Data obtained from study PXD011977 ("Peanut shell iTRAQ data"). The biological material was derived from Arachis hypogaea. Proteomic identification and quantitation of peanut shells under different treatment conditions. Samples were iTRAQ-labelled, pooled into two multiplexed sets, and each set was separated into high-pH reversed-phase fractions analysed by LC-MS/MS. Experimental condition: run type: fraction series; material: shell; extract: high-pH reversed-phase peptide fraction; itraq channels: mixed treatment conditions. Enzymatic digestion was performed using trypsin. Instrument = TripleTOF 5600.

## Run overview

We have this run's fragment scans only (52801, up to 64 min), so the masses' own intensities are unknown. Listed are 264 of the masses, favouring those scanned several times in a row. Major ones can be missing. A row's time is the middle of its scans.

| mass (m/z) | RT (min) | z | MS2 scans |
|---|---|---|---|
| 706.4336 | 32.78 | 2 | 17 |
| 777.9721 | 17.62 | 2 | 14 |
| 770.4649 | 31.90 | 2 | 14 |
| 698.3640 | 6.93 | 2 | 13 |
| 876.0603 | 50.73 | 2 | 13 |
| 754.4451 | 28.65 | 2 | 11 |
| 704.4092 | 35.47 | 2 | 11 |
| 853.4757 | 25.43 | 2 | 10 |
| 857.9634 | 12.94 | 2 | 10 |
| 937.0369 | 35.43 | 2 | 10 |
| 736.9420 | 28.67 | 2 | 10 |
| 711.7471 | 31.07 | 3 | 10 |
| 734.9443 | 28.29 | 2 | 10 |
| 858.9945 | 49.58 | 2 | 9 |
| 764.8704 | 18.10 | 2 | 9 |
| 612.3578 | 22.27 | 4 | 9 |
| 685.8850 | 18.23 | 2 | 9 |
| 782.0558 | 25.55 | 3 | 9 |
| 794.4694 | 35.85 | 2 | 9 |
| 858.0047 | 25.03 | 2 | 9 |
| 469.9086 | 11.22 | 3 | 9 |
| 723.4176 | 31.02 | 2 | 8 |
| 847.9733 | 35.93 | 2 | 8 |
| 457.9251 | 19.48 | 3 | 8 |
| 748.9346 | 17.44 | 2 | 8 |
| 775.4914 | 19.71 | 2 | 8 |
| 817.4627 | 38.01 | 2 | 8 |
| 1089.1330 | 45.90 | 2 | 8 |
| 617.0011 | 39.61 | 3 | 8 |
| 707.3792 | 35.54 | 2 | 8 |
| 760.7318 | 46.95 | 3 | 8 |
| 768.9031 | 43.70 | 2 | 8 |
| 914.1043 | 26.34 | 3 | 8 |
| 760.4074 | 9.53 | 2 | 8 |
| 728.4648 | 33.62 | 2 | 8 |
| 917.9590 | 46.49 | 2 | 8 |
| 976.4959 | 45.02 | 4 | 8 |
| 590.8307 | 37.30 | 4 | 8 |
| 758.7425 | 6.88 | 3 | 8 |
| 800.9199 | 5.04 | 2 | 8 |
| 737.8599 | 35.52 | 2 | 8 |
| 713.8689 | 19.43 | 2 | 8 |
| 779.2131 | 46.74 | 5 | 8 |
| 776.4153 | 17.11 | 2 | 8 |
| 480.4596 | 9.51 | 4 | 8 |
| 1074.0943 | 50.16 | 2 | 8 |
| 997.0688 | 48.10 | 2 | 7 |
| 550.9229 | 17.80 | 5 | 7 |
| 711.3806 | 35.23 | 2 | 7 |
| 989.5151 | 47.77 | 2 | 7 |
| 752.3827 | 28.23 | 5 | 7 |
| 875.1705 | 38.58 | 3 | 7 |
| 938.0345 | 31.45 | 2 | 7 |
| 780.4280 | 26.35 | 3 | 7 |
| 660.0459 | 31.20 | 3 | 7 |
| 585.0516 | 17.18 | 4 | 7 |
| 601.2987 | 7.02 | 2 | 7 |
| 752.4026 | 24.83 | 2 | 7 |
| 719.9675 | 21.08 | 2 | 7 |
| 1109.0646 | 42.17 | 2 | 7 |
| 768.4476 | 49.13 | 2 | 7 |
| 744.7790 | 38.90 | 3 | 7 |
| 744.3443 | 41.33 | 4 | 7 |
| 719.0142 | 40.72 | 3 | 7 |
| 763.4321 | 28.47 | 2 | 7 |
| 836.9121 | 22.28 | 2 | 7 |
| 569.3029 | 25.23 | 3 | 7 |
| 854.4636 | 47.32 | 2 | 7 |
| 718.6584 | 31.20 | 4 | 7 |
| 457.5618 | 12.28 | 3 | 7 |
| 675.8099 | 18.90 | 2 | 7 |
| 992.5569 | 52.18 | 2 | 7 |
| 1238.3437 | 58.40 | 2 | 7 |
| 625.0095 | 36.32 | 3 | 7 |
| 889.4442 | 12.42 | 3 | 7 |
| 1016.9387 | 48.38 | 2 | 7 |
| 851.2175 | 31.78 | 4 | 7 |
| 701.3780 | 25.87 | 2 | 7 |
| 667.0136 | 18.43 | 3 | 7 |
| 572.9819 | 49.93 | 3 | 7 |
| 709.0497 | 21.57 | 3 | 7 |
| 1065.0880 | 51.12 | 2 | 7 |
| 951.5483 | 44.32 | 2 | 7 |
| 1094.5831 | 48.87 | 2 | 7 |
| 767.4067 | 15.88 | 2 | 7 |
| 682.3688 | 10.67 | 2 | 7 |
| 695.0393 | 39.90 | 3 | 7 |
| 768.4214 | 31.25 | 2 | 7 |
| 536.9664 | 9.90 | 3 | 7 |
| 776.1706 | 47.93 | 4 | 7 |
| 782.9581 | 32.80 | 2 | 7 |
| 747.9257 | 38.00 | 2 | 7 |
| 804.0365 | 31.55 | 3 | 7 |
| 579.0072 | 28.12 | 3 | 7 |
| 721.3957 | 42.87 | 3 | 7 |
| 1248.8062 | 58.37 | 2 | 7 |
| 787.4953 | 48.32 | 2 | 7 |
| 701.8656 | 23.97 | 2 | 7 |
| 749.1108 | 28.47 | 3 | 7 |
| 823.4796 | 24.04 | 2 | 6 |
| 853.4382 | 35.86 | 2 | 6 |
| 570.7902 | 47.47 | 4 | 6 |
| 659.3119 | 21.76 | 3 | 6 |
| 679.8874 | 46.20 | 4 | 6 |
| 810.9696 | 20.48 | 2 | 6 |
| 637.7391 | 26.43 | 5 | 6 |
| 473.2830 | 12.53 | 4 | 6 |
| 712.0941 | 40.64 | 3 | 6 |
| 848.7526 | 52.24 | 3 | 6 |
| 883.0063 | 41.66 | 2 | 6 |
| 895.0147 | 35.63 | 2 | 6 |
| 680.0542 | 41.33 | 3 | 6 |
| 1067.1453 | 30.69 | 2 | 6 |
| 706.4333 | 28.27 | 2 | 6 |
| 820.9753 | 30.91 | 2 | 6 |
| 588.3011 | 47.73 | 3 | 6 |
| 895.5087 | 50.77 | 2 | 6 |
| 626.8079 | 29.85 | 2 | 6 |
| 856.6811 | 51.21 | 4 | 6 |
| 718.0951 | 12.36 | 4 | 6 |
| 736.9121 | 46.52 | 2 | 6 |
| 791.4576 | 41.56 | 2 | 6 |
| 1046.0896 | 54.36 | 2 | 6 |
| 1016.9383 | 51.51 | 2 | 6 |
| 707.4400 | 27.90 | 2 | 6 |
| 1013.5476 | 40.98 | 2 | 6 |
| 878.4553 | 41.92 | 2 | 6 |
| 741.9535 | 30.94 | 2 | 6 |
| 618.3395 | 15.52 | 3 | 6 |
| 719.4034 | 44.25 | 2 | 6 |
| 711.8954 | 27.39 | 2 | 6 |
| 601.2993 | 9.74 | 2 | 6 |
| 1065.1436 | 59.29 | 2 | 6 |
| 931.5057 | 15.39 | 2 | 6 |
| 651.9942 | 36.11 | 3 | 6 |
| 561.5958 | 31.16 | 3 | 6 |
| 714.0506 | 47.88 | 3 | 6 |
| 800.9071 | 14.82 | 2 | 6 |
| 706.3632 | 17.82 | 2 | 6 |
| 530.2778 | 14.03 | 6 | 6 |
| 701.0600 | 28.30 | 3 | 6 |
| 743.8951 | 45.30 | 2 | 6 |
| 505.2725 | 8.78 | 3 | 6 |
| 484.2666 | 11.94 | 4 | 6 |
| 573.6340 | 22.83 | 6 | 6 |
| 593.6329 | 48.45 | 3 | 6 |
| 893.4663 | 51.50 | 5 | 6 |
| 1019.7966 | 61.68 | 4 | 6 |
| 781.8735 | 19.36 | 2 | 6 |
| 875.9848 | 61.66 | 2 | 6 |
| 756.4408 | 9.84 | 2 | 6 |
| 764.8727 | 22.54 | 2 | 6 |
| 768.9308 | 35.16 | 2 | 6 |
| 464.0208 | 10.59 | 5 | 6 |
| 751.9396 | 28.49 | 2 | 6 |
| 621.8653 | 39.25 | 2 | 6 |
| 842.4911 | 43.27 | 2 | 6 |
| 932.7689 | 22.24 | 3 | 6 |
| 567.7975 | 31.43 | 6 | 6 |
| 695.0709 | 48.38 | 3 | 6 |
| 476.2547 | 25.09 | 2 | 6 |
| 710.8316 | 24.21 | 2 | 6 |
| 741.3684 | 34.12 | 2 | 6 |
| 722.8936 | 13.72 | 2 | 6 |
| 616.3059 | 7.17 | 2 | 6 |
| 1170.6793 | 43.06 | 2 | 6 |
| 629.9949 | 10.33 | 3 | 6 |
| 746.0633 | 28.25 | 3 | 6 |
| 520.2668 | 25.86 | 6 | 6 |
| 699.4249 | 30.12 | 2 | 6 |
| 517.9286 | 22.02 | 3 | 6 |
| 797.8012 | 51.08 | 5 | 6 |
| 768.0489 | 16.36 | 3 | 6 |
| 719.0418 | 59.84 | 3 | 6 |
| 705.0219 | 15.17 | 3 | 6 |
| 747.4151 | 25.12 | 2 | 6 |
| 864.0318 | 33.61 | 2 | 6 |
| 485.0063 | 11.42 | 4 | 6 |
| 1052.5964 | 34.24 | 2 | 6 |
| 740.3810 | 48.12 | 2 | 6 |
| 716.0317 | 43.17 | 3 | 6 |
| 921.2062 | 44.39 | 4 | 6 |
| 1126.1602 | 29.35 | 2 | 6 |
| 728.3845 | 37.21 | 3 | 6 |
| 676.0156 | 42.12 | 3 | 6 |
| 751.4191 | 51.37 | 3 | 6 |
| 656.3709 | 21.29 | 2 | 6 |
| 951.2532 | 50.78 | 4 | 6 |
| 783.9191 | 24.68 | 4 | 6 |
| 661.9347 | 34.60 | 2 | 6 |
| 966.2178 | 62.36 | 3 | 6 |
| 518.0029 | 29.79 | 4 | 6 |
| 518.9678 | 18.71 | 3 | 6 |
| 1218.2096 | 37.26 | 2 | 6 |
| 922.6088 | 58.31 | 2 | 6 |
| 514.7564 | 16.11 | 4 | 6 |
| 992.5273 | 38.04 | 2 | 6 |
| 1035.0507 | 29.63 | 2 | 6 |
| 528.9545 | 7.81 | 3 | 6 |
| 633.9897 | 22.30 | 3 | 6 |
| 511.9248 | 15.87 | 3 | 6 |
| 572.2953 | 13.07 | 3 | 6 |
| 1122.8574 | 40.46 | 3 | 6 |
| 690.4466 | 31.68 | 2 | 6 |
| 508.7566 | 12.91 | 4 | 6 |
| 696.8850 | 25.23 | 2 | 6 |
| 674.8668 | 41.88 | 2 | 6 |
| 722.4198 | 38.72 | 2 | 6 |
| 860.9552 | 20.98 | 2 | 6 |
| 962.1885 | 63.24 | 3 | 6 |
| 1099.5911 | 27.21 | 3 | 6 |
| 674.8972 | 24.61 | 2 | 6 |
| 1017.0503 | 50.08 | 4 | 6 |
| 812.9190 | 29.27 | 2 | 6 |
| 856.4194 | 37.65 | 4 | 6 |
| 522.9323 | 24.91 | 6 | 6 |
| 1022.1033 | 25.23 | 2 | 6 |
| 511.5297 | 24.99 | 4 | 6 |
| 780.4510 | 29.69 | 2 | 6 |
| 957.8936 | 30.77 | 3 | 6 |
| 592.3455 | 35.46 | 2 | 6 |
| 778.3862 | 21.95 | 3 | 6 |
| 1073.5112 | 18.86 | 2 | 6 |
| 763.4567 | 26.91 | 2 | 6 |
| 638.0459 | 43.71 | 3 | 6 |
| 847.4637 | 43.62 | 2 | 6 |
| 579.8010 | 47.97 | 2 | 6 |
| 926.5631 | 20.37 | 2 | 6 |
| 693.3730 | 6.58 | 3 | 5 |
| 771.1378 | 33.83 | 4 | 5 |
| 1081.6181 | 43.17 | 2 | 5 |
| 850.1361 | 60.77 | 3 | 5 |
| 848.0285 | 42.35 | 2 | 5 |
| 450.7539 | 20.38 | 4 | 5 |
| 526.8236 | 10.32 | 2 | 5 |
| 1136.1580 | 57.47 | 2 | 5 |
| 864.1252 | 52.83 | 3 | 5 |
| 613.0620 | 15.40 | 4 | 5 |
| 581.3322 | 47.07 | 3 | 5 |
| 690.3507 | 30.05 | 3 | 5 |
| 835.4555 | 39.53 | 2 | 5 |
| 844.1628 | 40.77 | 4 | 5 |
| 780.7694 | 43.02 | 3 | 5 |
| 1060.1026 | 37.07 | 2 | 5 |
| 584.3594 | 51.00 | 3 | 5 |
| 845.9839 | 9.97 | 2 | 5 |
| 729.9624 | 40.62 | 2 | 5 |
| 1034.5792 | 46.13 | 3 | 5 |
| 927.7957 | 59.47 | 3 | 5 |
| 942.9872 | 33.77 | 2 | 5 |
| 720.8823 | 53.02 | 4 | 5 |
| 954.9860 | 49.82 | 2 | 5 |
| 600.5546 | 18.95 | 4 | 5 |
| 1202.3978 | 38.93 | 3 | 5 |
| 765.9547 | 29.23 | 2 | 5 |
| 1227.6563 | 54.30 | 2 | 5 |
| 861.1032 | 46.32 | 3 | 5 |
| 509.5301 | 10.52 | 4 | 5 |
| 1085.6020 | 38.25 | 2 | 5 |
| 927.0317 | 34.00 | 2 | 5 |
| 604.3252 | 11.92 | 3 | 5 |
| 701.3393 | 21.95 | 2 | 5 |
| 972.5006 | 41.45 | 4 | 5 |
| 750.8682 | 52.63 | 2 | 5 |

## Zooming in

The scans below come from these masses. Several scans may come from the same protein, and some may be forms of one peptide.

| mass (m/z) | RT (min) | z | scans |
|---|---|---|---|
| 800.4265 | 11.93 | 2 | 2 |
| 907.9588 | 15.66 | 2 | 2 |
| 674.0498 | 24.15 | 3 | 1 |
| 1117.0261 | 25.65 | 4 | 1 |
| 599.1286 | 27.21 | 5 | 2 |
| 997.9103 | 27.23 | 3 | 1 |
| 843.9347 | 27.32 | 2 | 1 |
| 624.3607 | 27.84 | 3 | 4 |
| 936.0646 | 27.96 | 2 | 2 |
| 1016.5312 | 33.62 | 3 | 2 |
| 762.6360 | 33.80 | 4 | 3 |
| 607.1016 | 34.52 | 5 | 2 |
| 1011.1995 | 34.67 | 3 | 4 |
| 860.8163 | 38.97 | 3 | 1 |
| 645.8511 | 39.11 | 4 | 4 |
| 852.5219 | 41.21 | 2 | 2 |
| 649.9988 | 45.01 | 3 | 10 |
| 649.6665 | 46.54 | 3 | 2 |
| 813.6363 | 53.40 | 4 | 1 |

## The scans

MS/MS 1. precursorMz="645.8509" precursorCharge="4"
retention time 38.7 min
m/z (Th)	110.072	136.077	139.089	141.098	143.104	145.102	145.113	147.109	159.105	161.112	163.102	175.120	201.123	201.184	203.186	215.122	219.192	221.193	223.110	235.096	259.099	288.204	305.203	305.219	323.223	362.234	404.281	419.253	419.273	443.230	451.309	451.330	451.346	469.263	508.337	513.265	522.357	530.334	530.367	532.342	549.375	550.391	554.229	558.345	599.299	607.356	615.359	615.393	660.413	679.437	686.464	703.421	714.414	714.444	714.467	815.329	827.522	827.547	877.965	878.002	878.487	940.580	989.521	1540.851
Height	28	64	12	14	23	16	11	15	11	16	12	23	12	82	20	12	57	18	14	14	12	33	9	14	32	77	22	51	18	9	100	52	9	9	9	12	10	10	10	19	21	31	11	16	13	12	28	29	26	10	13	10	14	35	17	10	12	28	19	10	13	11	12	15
First choice: (itraq8)-GPVGVILFNHSDVDFEVK(itraq8) (90%)
Fragment assignments:
b_1: 362.234
b_5: 714.444
y_2: 550.391
immonium H: 110.072
b_14^2+: 877.965
b_3: 558.345
b_12: 1540.851
b_6: 827.522
y_3: 679.437
a_3: 530.367

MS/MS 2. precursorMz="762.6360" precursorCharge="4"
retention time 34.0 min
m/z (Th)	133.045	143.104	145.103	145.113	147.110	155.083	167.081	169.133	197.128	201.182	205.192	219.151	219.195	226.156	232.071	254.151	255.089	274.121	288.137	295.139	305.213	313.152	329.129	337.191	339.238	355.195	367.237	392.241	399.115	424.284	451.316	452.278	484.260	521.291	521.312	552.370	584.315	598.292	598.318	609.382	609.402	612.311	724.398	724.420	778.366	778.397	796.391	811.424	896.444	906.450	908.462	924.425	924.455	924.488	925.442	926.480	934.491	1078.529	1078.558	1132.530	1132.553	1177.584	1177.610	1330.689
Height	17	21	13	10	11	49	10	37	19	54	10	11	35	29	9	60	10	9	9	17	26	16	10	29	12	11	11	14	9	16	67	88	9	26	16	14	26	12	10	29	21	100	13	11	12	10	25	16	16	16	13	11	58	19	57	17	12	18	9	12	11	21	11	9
First choice: (itraq8)-FC(cam)PSQPGVIC(cam)APVGTFVDSDGTK(itraq8) (99%)
Fragment assignments:
b_2: 612.311
b_1: 452.278
y_1: 451.316
PGV internal: 254.151
b_5: 924.455
y_3: 609.382
a_2: 584.315
cleaved tag: 305.213
b_4: 796.391
b_7: 1078.529
y_6: 926.480
immonium C(cam): 133.045
PSQ-H2O internal: 295.139
a_1: 424.284
b_5-H2O: 906.450
PSQ internal: 313.152
y_2: 552.370
y_6-H2O: 908.462
PVGT internal: 355.195
b_8: 1177.610
y_4: 724.420
b_4-H2O: 778.397
C(cam)AP internal: 329.129
y_10: 1330.689

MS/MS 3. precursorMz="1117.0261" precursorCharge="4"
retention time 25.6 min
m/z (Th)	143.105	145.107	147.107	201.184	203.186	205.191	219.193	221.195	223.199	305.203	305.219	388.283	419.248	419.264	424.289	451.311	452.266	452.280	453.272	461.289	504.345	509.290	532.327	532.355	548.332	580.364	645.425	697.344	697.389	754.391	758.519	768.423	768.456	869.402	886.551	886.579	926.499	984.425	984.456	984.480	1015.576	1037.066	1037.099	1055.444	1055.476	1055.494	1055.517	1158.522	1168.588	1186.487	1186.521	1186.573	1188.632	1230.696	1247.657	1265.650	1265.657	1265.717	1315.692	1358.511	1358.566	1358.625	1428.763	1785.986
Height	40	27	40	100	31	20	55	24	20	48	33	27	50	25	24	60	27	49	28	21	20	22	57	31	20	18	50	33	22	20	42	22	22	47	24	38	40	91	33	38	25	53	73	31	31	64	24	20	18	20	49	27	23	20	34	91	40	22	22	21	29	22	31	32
First choice: (itraq8)-FGGMGDDAMGDFDDDDDDEQEVSK(itraq8)PGGQGTSTEK(itraq8) (90%)
Fragment assignments:
b_7: 984.425
y_1: 451.311
b_1: 452.280
b_9: 1186.521
b_6: 869.402
y_10: 1265.657
y_6: 926.499
y_10-H2O: 1247.657
b_8: 1055.476
b_11: 1358.566
a_1: 424.289
a_9: 1158.522
b_5: 754.391
y_2: 580.364
y_9: 1168.588

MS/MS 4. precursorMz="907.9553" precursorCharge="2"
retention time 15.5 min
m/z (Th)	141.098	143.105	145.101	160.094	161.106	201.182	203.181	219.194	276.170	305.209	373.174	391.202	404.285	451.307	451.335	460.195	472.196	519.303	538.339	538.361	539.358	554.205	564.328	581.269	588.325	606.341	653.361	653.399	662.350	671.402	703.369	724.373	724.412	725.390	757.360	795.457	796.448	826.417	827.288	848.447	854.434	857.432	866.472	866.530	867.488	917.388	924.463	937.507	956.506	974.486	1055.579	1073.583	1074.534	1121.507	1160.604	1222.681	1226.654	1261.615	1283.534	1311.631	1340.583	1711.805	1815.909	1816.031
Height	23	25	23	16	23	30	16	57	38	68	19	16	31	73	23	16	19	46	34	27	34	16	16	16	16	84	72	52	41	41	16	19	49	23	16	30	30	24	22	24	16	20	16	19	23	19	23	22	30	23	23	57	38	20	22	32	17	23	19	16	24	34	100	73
First choice: no reliable match

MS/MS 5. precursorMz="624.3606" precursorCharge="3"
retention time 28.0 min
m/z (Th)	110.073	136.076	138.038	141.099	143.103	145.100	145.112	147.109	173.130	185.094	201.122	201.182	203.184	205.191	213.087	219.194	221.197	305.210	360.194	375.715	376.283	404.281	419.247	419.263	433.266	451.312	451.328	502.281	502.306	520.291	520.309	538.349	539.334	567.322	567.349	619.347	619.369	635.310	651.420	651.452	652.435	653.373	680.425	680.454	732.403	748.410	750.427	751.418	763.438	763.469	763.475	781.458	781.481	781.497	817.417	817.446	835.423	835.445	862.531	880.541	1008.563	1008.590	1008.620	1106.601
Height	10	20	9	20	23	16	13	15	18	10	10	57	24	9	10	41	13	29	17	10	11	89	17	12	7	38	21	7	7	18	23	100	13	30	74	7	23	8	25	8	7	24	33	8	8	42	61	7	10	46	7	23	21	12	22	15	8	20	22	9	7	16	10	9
First choice: (itraq8)-VYITVQLPDSK(itraq8) (99%)
Fragment assignments:
y_2: 538.349
b_1: 404.281
b_2: 567.349
y_4: 750.427
b_4-H2O: 763.469
y_1: 451.312
b_3: 680.425
cleaved tag: 305.210
y_3: 653.373
b_5-H2O: 862.531
b_4: 781.481
immonium Y: 136.076
TV-CO internal: 173.130
b_6: 1008.590
a_1: 376.283
PD internal: 213.087
TV internal: 201.122
y_4^2+: 375.715
b_5: 880.541
a_3: 652.435
Probable co-eluting peptide: (itraq8)-NTVESITGIISK(itraq8), charge 3, m/z 624.03; its peaks: b_3 619.369, b_4 748.410, b_5 835.445, b_8 1106.601

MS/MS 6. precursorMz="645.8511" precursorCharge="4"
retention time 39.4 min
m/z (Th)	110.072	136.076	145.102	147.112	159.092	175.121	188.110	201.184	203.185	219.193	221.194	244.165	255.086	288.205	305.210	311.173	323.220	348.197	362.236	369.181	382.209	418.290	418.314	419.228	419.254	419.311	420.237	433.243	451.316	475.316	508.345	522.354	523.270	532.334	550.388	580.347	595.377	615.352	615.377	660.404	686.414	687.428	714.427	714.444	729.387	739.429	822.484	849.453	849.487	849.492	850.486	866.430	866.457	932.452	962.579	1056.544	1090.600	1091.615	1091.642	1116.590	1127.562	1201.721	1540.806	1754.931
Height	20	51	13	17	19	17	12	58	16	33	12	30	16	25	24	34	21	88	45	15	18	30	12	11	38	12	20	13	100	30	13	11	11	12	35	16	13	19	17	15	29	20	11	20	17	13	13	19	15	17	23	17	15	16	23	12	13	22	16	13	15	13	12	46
Same precursor as scan 1. The peaks in common include that scan's b_1, b_5 and y_2.
First choice: (itraq8)-GPVGVILFNHSDVDFEVK(itraq8) (90%)
Fragment assignments:
y_1: 451.316
b_14: 1754.931
b_1: 362.236
y_2: 550.388
cleaved tag: 305.210
immonium H: 110.072
b_5: 714.444
b_4: 615.377
b_9: 1201.721
b_17-H2O^2+: 1056.544

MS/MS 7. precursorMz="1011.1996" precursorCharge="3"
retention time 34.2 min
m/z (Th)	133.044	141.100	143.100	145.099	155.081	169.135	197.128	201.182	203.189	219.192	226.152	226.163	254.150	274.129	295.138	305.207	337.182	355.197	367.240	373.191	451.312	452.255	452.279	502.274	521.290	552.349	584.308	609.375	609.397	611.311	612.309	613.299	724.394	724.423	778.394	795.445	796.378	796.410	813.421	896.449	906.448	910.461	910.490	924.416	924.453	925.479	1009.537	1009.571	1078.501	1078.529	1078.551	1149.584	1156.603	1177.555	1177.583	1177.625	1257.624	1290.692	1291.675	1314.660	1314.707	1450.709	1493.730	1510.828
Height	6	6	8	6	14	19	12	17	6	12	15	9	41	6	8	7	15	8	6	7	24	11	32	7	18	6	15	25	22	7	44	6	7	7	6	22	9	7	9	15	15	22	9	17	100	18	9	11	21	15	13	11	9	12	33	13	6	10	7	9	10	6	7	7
First choice: (itraq8)-FC(cam)PSQPGVIC(cam)APVGTFVDADGTK(itraq8) (99%)
Fragment assignments:
b_5: 924.453
b_2: 612.309
PGV internal: 254.150
b_8: 1177.583
b_1: 452.279
y_1: 451.312
y_3: 609.397
y_5: 795.445
PV-CO internal: 169.135
a_2: 584.308
b_7: 1078.529
b_5-H2O: 906.448
PG internal: 155.081
PV internal: 197.128
y_10: 1314.707
b_9: 1290.692
y_7: 1009.537
y_6: 910.490
y_1^2+: 226.163
y_8: 1156.603
PVGT internal: 355.197
y_12: 1510.828
b_4: 796.410
y_4: 724.423
VIC(cam) internal: 373.191
immonium C(cam): 133.044
b_4-H2O: 778.394
b_10: 1450.709

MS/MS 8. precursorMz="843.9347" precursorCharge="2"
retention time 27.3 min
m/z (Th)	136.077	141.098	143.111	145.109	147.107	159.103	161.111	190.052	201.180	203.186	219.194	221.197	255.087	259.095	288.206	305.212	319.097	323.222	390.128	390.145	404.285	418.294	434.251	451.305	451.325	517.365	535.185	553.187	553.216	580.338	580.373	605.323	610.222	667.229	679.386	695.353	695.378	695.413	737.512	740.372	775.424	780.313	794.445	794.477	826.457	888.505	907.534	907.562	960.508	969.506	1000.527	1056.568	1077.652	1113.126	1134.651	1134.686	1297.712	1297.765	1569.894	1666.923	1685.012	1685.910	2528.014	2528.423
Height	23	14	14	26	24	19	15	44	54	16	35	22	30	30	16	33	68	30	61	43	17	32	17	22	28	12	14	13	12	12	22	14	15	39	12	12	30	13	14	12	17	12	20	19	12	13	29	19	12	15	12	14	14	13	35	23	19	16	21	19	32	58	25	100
First choice: (ac)-M(ox)EAYGGILVDEK(itraq8) (99%)
Fragment assignments:
b_2: 319.097
b_3: 390.128
b_1: 190.052
b_6: 667.229
y_8: 1134.651
y_3: 695.378
y_5: 907.534
immonium Y: 136.077
y_1: 451.305
y_4: 794.445
y_9: 1297.712
b_5: 610.222
b_4-H2O: 535.185
y_7: 1077.652
b_4: 553.187
b_7: 780.313

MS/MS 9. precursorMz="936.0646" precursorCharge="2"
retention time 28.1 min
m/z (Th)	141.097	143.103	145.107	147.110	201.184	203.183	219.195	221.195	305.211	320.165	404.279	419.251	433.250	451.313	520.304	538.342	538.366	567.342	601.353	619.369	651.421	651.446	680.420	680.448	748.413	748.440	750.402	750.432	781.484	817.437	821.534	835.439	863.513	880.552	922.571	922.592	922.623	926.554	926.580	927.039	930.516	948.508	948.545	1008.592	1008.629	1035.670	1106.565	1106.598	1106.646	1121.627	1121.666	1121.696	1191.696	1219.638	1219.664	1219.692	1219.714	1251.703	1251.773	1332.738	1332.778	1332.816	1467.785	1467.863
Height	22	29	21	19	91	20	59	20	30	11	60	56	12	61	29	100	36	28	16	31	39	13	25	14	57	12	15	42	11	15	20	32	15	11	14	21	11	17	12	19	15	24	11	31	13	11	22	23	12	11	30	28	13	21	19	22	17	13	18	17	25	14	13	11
The same neutral mass as scan 5, in a different charge state and at about the same time. The peaks in common include that scan's b_2, b_3, b_4, b_5, b_6, y_1, y_2 and y_4.
First choice: (itraq8)-VYITVQLPDSK(itraq8) (98%)
Fragment assignments:
y_2: 538.342
y_1: 451.313
b_1: 404.279
y_4: 750.432
b_6: 1008.592
cleaved tag: 305.211
b_2: 567.342
b_7: 1121.696
b_3: 680.420
p-H2O^2+: 927.039
y_5: 863.513
y_8: 1191.696
b_5: 880.552
b_4: 781.484
y_10: 1467.863
Probable co-eluting peptide: (itraq8)-NTVESITGIISK(itraq8), charge 2, m/z 935.56; its peaks: b_2 520.304, b_3 619.369, b_4 748.413, y_5 821.534, y_6 922.592, y_7 1035.670, b_8 1106.598

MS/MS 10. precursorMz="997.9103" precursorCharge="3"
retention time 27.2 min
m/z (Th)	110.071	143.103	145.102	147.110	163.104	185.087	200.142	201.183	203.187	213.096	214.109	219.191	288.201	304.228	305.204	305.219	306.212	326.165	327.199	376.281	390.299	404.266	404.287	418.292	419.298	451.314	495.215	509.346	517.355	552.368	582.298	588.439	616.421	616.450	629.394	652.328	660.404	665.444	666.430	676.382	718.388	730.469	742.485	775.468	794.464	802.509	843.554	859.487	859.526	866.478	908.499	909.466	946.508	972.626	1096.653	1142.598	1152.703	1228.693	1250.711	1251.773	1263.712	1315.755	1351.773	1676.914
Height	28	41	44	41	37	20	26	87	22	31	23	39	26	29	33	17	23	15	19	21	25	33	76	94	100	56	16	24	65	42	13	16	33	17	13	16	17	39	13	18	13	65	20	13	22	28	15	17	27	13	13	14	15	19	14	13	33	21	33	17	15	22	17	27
First choice: (itraq8)-VLVNIEQQSPDIAQGVHGHLTK(itraq8) (99%)
Fragment assignments:
b_1: 404.287
b_2: 517.355
b_4: 730.469
y_1: 451.314
y_2: 552.368
y_3: 665.444
b_3: 616.421
immonium H: 110.071
y_4: 802.509
y_5: 859.526
y_13: 1676.914
b_9: 1315.755
a_1: 376.281
b_8: 1228.693
LVN internal: 327.199
y_10^2+: 676.382
y_10: 1351.773
a_3: 588.439
y_15^2+: 946.508
y_9-NH3: 1263.712
PDI internal: 326.165
b_5: 843.554

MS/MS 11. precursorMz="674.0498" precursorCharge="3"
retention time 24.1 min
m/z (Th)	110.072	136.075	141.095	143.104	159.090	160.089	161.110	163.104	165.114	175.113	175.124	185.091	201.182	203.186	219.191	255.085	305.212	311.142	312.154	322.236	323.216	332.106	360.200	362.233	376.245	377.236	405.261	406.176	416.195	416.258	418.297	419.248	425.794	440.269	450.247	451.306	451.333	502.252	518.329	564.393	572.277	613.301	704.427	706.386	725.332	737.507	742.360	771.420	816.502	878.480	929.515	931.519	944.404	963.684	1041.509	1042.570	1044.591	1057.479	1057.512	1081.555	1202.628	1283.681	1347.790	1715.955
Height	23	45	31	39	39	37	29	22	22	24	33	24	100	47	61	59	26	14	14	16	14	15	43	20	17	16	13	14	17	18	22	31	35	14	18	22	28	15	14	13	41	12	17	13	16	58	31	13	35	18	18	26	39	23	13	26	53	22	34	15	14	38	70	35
First choice: (itraq8)-K(itraq8)LIISDEYFQR (99%)
Fragment assignments:
b_1: 737.507
immonium Y: 136.075
y_7: 944.404
y_10: 1283.681
b_2^2+: 425.794
y_5: 742.360
cleaved tag: 305.212
b_3: 963.684
y_8: 1057.479
y_3: 450.247
b_7^2+: 704.427
y_5-NH3: 725.332
y_4: 613.301

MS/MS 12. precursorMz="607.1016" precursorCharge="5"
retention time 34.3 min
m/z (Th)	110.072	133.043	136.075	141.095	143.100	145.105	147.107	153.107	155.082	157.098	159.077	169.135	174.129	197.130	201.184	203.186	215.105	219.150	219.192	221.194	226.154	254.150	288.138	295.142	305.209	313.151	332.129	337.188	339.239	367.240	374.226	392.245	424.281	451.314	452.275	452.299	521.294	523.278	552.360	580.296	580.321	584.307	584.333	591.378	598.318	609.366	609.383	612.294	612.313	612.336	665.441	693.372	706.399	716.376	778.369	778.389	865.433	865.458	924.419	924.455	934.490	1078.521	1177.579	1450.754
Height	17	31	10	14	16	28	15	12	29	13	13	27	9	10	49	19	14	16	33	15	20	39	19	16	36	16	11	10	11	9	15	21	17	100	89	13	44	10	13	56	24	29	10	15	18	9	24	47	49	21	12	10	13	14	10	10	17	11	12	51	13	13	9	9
The same neutral mass as scan 7, in a different charge state and at about the same time. Recurring here: that scan's b_1, b_2, b_5, b_7, b_8, y_1 and y_3.
First choice: (itraq8)-FC(cam)PSQPGVIC(cam)APVGTFVDADGTK(itraq8) (90%)
Fragment assignments:
y_1: 451.314
b_1: 452.275
b_5: 924.455
b_2: 612.313
PGV internal: 254.150
cleaved tag: 305.209
immonium C(cam): 133.043
a_2: 584.307
y_3: 609.383
a_1: 424.281
y_3-H2O: 591.378
y_2: 552.360
b_7: 1078.521
y_4-H2O: 706.399
b_4-H2O: 778.389
b_8: 1177.579

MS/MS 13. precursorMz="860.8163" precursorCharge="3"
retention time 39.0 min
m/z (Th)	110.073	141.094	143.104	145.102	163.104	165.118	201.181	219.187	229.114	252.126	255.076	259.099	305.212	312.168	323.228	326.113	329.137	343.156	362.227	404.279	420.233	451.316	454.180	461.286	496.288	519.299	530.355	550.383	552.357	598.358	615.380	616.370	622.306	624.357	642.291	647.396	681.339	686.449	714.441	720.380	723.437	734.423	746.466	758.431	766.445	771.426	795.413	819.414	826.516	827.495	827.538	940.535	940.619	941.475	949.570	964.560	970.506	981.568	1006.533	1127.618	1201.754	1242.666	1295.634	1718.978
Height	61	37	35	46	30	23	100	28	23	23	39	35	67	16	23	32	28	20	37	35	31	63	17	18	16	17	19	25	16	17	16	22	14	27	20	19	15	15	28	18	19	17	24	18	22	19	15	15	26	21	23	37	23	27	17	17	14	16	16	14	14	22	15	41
The same neutral mass as scan 6, in a different charge state and at about the same time. Recurring here: scan 6's b_1, b_4, b_5, y_1 and y_2.
First choice: (itraq8)-GPVGVILFNHSDVDFEVK(itraq8) (90%)
Fragment assignments:
cleaved tag: 305.212
y_1: 451.316
immonium H: 110.073
b_1: 362.227
b_5: 714.441
y_2: 550.383
b_7: 940.619
b_6: 827.538
y_8: 1242.666
a_3: 530.355
b_4: 615.380
a_5: 686.449

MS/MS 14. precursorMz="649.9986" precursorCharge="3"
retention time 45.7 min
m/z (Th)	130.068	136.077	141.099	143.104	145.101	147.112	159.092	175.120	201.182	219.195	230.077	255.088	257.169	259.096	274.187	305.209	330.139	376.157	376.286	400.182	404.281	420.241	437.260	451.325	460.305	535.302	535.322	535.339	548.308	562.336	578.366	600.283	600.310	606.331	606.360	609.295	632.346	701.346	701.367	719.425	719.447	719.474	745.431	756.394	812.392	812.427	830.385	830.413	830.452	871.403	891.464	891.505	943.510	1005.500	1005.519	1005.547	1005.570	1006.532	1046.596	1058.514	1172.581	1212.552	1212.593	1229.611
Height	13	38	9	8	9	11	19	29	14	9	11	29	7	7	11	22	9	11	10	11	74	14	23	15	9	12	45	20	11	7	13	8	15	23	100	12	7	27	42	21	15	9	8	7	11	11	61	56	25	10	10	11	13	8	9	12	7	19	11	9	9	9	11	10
First choice: (itraq8)-VMAIGDNIETYYVR (99%)
Fragment assignments:
b_3: 606.360
b_1: 404.281
y_6: 830.413
b_2: 535.322
y_5: 701.367
immonium Y: 136.077
y_1: 175.120
y_3: 437.260
y_4: 600.310
b_4: 719.447
a_3: 578.366
y_7: 943.510
b_7: 1005.547
y_6-H2O: 812.392
IGDN internal: 400.182
DN internal: 230.077
b_6: 891.505
y_2: 274.187
y_10: 1229.611
a_1: 376.286
y_10-NH3: 1212.552
y_9: 1172.581

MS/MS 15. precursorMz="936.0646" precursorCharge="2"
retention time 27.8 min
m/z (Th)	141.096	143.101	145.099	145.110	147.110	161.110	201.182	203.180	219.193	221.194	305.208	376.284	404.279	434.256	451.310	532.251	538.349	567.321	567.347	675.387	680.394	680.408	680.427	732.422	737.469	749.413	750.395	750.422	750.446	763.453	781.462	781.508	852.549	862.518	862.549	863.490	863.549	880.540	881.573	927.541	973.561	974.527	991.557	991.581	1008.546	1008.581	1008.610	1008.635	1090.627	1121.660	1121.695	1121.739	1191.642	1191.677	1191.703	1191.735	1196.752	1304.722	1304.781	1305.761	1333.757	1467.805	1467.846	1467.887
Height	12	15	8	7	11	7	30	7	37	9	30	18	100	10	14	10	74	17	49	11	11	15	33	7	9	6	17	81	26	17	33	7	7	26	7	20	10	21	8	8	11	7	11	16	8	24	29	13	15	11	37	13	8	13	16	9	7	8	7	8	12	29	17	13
The same precursor as scan 9 and at about the same time. Shared peaks include scan 9's b_5, b_6, b_7, y_1, y_2, y_4, y_8 and y_10.
First choice: (itraq8)-VYITVQLPDSK(itraq8) (99%)
Fragment assignments:
b_1: 404.279
y_4: 750.422
y_2: 538.349
b_2: 567.347
b_7: 1121.695
b_3: 680.427
b_4: 781.462
b_6: 1008.610
b_5: 880.540
a_1: 376.284
b_4-H2O: 763.453
y_10: 1467.846
y_6: 991.581
y_7: 1090.627
y_1: 451.310
y_8: 1191.677
b_9: 1333.757
y_6-H2O: 973.561
a_9: 1305.761
p-NH3^2+: 927.541
b_5-H2O: 862.549
a_5: 852.549
y_6-NH3: 974.527
y_9: 1304.781
y_4-H2O: 732.422

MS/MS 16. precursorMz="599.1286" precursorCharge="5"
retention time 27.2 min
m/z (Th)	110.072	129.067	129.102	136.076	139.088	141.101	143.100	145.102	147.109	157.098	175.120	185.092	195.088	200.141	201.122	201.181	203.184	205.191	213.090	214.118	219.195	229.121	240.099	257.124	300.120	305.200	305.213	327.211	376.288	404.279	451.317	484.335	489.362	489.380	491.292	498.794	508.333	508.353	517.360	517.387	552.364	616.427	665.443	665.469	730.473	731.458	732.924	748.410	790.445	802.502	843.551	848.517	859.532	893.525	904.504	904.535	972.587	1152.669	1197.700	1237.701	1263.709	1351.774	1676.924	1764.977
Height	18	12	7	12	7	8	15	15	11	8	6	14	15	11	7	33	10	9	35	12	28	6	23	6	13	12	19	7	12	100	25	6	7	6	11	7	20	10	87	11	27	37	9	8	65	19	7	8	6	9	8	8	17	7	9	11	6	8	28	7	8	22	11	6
Same neutral mass as scan 10, at another charge and at about the same time. The peaks in common include scan 10's b_5, y_1, y_2, y_3, y_4, y_5, y_10 and y_13.
First choice: (itraq8)-VLVNIEQQSPDIAQGVHGHLTK(itraq8) (99%)
Fragment assignments:
b_1: 404.279
b_2: 517.360
b_4: 730.473
b_3: 616.427
y_2: 552.364
y_1: 451.317
y_10: 1351.774
immonium H: 110.072
y_5: 859.532
HG internal: 195.088
SP internal: 185.092
a_1: 376.288
VN internal: 214.118
y_13: 1676.924
y_4: 802.502
y_3: 665.443
y_9-NH3: 1263.709
y_8: 1152.669
b_5: 843.551
y_6^2+: 498.794
a_2: 489.362
y_11^2+: 732.924
QQ internal: 257.124
y_12^2+: 790.445
b_6: 972.587

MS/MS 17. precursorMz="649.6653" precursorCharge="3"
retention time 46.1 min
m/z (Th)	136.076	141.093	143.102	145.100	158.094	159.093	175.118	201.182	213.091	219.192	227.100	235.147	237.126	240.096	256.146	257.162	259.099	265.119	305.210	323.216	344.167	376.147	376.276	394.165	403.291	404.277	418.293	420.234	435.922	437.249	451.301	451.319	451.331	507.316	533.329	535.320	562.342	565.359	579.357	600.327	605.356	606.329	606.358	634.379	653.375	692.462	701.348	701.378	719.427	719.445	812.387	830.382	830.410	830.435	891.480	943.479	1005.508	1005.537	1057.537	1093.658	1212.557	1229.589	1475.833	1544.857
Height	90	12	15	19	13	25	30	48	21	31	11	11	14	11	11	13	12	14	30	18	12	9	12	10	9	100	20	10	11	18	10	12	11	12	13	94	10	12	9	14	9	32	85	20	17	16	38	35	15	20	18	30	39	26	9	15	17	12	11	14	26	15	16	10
Against scan 14, the neutral mass is about 1.00 Da lighter. Shared peaks include that scan's b_1, y_1, y_3 and y_6.
First choice: (itraq8)-VM(ox)AIGDN(-nh3)IETYYVR (55%); or none of these (45%)
Fragment assignments:
b_1: 404.277
immonium Y: 136.076
y_6: 830.410
y_5: 701.348
y_1: 175.118
cleaved tag: 305.210
y_10: 1212.557
y_6-H2O: 812.387
y_3: 437.249
b_9-NH3: 1229.589
y_7: 943.479
y_2-NH3: 257.162
y_1-NH3: 158.094

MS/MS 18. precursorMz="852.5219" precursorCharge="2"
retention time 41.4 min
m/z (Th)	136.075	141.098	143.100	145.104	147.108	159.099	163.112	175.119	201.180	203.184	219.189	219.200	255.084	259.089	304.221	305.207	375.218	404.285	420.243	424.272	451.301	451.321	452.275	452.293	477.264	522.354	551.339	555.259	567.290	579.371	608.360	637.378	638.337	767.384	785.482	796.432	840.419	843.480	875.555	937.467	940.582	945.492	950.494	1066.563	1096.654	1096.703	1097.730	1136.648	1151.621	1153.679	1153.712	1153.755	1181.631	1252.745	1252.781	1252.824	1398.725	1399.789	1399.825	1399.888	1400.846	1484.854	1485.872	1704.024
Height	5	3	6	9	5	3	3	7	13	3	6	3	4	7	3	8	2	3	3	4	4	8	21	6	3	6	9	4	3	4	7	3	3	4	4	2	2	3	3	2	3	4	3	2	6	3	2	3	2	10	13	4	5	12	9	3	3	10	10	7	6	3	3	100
First choice: (itraq8)-FVGPITPTVLSLR (90%)
Fragment assignments:
p: 1704.024
b_1: 452.275
y_12: 1252.745
y_11: 1153.679
b_2: 551.339
cleaved tag: 305.207
b_3: 608.360
y_1: 175.119
y_10: 1096.654
y_7: 785.482
y_11-NH3: 1136.648

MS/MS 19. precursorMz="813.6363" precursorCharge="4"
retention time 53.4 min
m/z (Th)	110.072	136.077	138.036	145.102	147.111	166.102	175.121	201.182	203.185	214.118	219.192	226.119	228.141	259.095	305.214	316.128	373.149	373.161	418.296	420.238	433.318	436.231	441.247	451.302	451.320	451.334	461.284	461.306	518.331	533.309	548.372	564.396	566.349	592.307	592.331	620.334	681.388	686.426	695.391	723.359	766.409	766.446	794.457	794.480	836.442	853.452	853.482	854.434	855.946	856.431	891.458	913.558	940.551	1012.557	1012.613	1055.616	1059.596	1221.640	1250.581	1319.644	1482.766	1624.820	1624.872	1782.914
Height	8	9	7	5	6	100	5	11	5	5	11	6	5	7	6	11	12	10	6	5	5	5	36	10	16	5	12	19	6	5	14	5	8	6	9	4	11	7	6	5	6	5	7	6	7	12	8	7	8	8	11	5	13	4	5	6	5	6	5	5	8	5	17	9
First choice: (itraq8)-AAAYLINSQMDN(deam)GDYPQEEIMGVFNR (55%); or (itraq8)-AAAYLINSQMDNGDYPQEEIMGVFNR selected as M+1 (30%); or none of these (15%)
Either deamidation, or the instrument picked a heavier isotope.
Fragment assignments (top candidate):
b_4: 681.388
y_5: 592.331
immonium Y: 136.077
b_11: 1482.766
y_7: 836.442
b_3: 518.331
cleaved tag: 305.214
b_5: 794.480
y_11: 1319.644
y_1: 175.121
y_3: 436.231
y_6: 723.359

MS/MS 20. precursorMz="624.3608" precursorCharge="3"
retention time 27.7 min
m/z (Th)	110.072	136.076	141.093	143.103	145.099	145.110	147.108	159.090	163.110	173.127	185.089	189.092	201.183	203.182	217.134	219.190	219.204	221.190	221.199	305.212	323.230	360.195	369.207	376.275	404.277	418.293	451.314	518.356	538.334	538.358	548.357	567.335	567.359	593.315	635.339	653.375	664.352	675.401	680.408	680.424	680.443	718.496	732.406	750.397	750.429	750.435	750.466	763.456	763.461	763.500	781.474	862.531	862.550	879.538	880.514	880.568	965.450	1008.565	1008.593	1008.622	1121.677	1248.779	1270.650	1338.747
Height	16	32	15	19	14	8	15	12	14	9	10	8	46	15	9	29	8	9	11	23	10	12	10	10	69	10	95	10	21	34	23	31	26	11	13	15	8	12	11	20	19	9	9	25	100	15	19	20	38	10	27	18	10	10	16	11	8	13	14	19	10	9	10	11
Same precursor as scan 5 and at about the same time. The peaks in common include that scan's b_1, b_2, b_3, b_4, b_6, y_1, y_3 and y_4.
First choice: (itraq8)-VYITVQLPDSK(itraq8) (99%)
Fragment assignments:
y_4: 750.429
y_1: 451.314
b_1: 404.277
b_4-H2O: 763.461
immonium Y: 136.076
b_2: 567.335
b_4: 781.474
cleaved tag: 305.212
b_3: 680.424
b_5-H2O: 862.531
y_3: 653.375
b_6: 1008.593
b_7: 1121.677
y_4-H2O: 732.406

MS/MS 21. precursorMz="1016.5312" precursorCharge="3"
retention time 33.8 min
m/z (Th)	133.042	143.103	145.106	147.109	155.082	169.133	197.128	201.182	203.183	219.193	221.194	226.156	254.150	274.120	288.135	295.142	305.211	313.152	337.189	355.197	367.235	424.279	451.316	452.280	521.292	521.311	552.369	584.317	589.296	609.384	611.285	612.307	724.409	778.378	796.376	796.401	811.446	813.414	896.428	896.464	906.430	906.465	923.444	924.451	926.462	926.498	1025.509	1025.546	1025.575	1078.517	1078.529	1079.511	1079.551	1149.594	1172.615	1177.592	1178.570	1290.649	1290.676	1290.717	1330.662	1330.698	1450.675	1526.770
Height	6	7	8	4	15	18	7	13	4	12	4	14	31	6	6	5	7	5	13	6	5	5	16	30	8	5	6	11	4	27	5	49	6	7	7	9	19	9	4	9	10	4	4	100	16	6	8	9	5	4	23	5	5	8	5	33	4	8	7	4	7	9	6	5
Same neutral mass as scan 2, at another charge and at about the same time. Recurring here: that scan's b_7, b_8, y_1, y_2, y_3, y_4, y_6 and y_10.
First choice: (itraq8)-FC(cam)PSQPGVIC(cam)APVGTFVDSDGTK(itraq8) (99%)
Fragment assignments:
b_5: 924.451
b_2: 612.307
b_8: 1177.592
PGV internal: 254.150
b_1: 452.280
y_3: 609.384
b_7: 1078.529
y_5: 811.446
PV-CO internal: 169.133
y_6: 926.462
y_1: 451.316
PG internal: 155.082
a_2: 584.317
b_5-H2O: 906.430
b_4: 796.401
y_7: 1025.546
a_8: 1149.594
cleaved tag: 305.211
PV internal: 197.128
y_10: 1330.662
b_4-H2O: 778.378
b_9: 1290.676
PVGT internal: 355.197
immonium C(cam): 133.042
y_2: 552.369
IC(cam) internal: 274.120
y_4: 724.409
PGVI internal: 367.235
a_1: 424.279
y_8: 1172.615
y_12: 1526.770

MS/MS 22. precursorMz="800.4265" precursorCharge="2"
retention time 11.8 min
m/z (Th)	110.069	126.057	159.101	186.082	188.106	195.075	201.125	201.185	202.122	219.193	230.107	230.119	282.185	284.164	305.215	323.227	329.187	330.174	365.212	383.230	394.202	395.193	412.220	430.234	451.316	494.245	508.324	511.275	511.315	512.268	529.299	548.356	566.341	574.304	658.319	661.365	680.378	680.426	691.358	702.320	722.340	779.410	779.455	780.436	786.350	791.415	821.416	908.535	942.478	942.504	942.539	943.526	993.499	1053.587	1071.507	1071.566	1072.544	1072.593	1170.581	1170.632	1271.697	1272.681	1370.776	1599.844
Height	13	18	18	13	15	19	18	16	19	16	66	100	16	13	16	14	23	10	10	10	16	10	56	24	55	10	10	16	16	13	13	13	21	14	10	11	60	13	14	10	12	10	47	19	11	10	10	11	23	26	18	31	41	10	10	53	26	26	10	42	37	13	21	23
First choice: TQVTVEYVNDK(itraq8) (99%)
Fragment assignments:
y_3: 680.378
b_4-H2O: 412.220
y_1: 451.316
y_6: 1071.566
y_4: 779.455
y_7: 1170.632
y_8: 1271.697
y_5: 942.504
b_4: 430.234
b_3: 329.187
y_2: 566.341
a_2: 202.122
cleaved tag: 305.215
b_5-NH3: 512.268
b_5: 529.299
p-H2O^2+: 791.415
b_7: 821.416

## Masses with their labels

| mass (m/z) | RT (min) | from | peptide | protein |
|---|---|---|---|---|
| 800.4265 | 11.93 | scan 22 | TQVTVEYVNDK(itraq8) | S-adenosylmethionine synthase (A0A445EKE3) |
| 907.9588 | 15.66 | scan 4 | not assigned | - |
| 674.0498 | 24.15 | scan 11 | (itraq8)-K(itraq8)LIISDEYFQR | DNA replication licensing factor MCM6 (A0A445DIN1) |
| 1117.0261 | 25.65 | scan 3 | (itraq8)-FGGMGDDAMGDFDDDDDDEQEVSK(itraq8)PGGQGTSTEK(itraq8) | a variant or close relative of Co-chaperone protein p23 (A0A445E5M1) |
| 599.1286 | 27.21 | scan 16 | (itraq8)-VLVNIEQQSPDIAQGVHGHLTK(itraq8) | S-adenosylmethionine synthase (A0A445EKE3) |
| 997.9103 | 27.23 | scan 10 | (itraq8)-VLVNIEQQSPDIAQGVHGHLTK(itraq8) | S-adenosylmethionine synthase (A0A445EKE3) |
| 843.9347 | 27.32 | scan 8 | (ac)-M(ox)EAYGGILVDEK(itraq8) | DNA replication licensing factor MCM6 (A0A445DIN1) |
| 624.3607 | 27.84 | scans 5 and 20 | (itraq8)-VYITVQLPDSK(itraq8) | Co-chaperone protein p23 (A0A445E5M1) |
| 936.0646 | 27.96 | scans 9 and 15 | (itraq8)-VYITVQLPDSK(itraq8) | Co-chaperone protein p23 (A0A445E5M1) |
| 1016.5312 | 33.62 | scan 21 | (itraq8)-FC(cam)PSQPGVIC(cam)APVGTFVDSDGTK(itraq8) | Uncharacterized protein (A0A445D4P4) |
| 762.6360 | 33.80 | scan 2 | (itraq8)-FC(cam)PSQPGVIC(cam)APVGTFVDSDGTK(itraq8) | Uncharacterized protein (A0A445D4P4) |
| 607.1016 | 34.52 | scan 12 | (itraq8)-FC(cam)PSQPGVIC(cam)APVGTFVDADGTK(itraq8) | a variant or close relative of Uncharacterized protein (A0A445D4P4) |
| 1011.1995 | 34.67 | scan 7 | (itraq8)-FC(cam)PSQPGVIC(cam)APVGTFVDADGTK(itraq8) | a variant or close relative of Uncharacterized protein (A0A445D4P4) |
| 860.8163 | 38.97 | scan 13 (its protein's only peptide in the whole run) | (itraq8)-GPVGVILFNHSDVDFEVK(itraq8) | Deoxyuridine 5'-triphosphate nucleotidohydrolase (A0A445C6R4) (rests on one peptide) |
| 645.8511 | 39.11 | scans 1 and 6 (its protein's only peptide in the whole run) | (itraq8)-GPVGVILFNHSDVDFEVK(itraq8) | Deoxyuridine 5'-triphosphate nucleotidohydrolase (A0A445C6R4) (rests on one peptide) |
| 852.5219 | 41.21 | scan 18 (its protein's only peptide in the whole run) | (itraq8)-FVGPITPTVLSLR | Terpene cyclase/mutase family member (A0A445B827) (rests on one peptide) |
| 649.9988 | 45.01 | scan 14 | (itraq8)-VMAIGDNIETYYVR | Uncharacterized protein (A0A445D4P4) |
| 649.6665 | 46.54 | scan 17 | (itraq8)-VM(ox)AIGDN(-nh3)IETYYVR (uncertain) | Uncharacterized protein (A0A445D4P4), if the peptide is right |
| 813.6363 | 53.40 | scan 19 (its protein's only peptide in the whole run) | (itraq8)-AAAYLINSQMDN(deam)GDYPQEEIMGVFNR (uncertain) | Terpene cyclase/mutase family member (A0A445B827) (rests on one peptide) |

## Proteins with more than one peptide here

- Scans 2, 7, 12, 14 and 21: 3 peptides of Uncharacterized protein (Ahy_A05g023646, A0A445D4P4) or of its close relatives. Scan 17 may belong here too.
- Scans 3, 5, 9, 15 and 20: 2 peptides of Co-chaperone protein p23 (Ahy_A02g005066, A0A445E5M1) or of its close relatives.
- Scans 8 and 11: 2 peptides of DNA replication licensing factor MCM6 (Ahy_A04g020726, A0A445DIN1). These scans cover residues 1-12 and 753-763 of its 870 residues.
- Scans 10, 16 and 22: 2 peptides of S-adenosylmethionine synthase (Ahy_A01g000520, A0A445EKE3). These scans cover residues 94-115 and 172-182 of its 244 residues.
- Scans 18 and 19: 2 peptides of Terpene cyclase/mutase family member (Ahy_A10g049875, A0A445B827). These scans cover residues 273-285 and 703-728 of its 757 residues.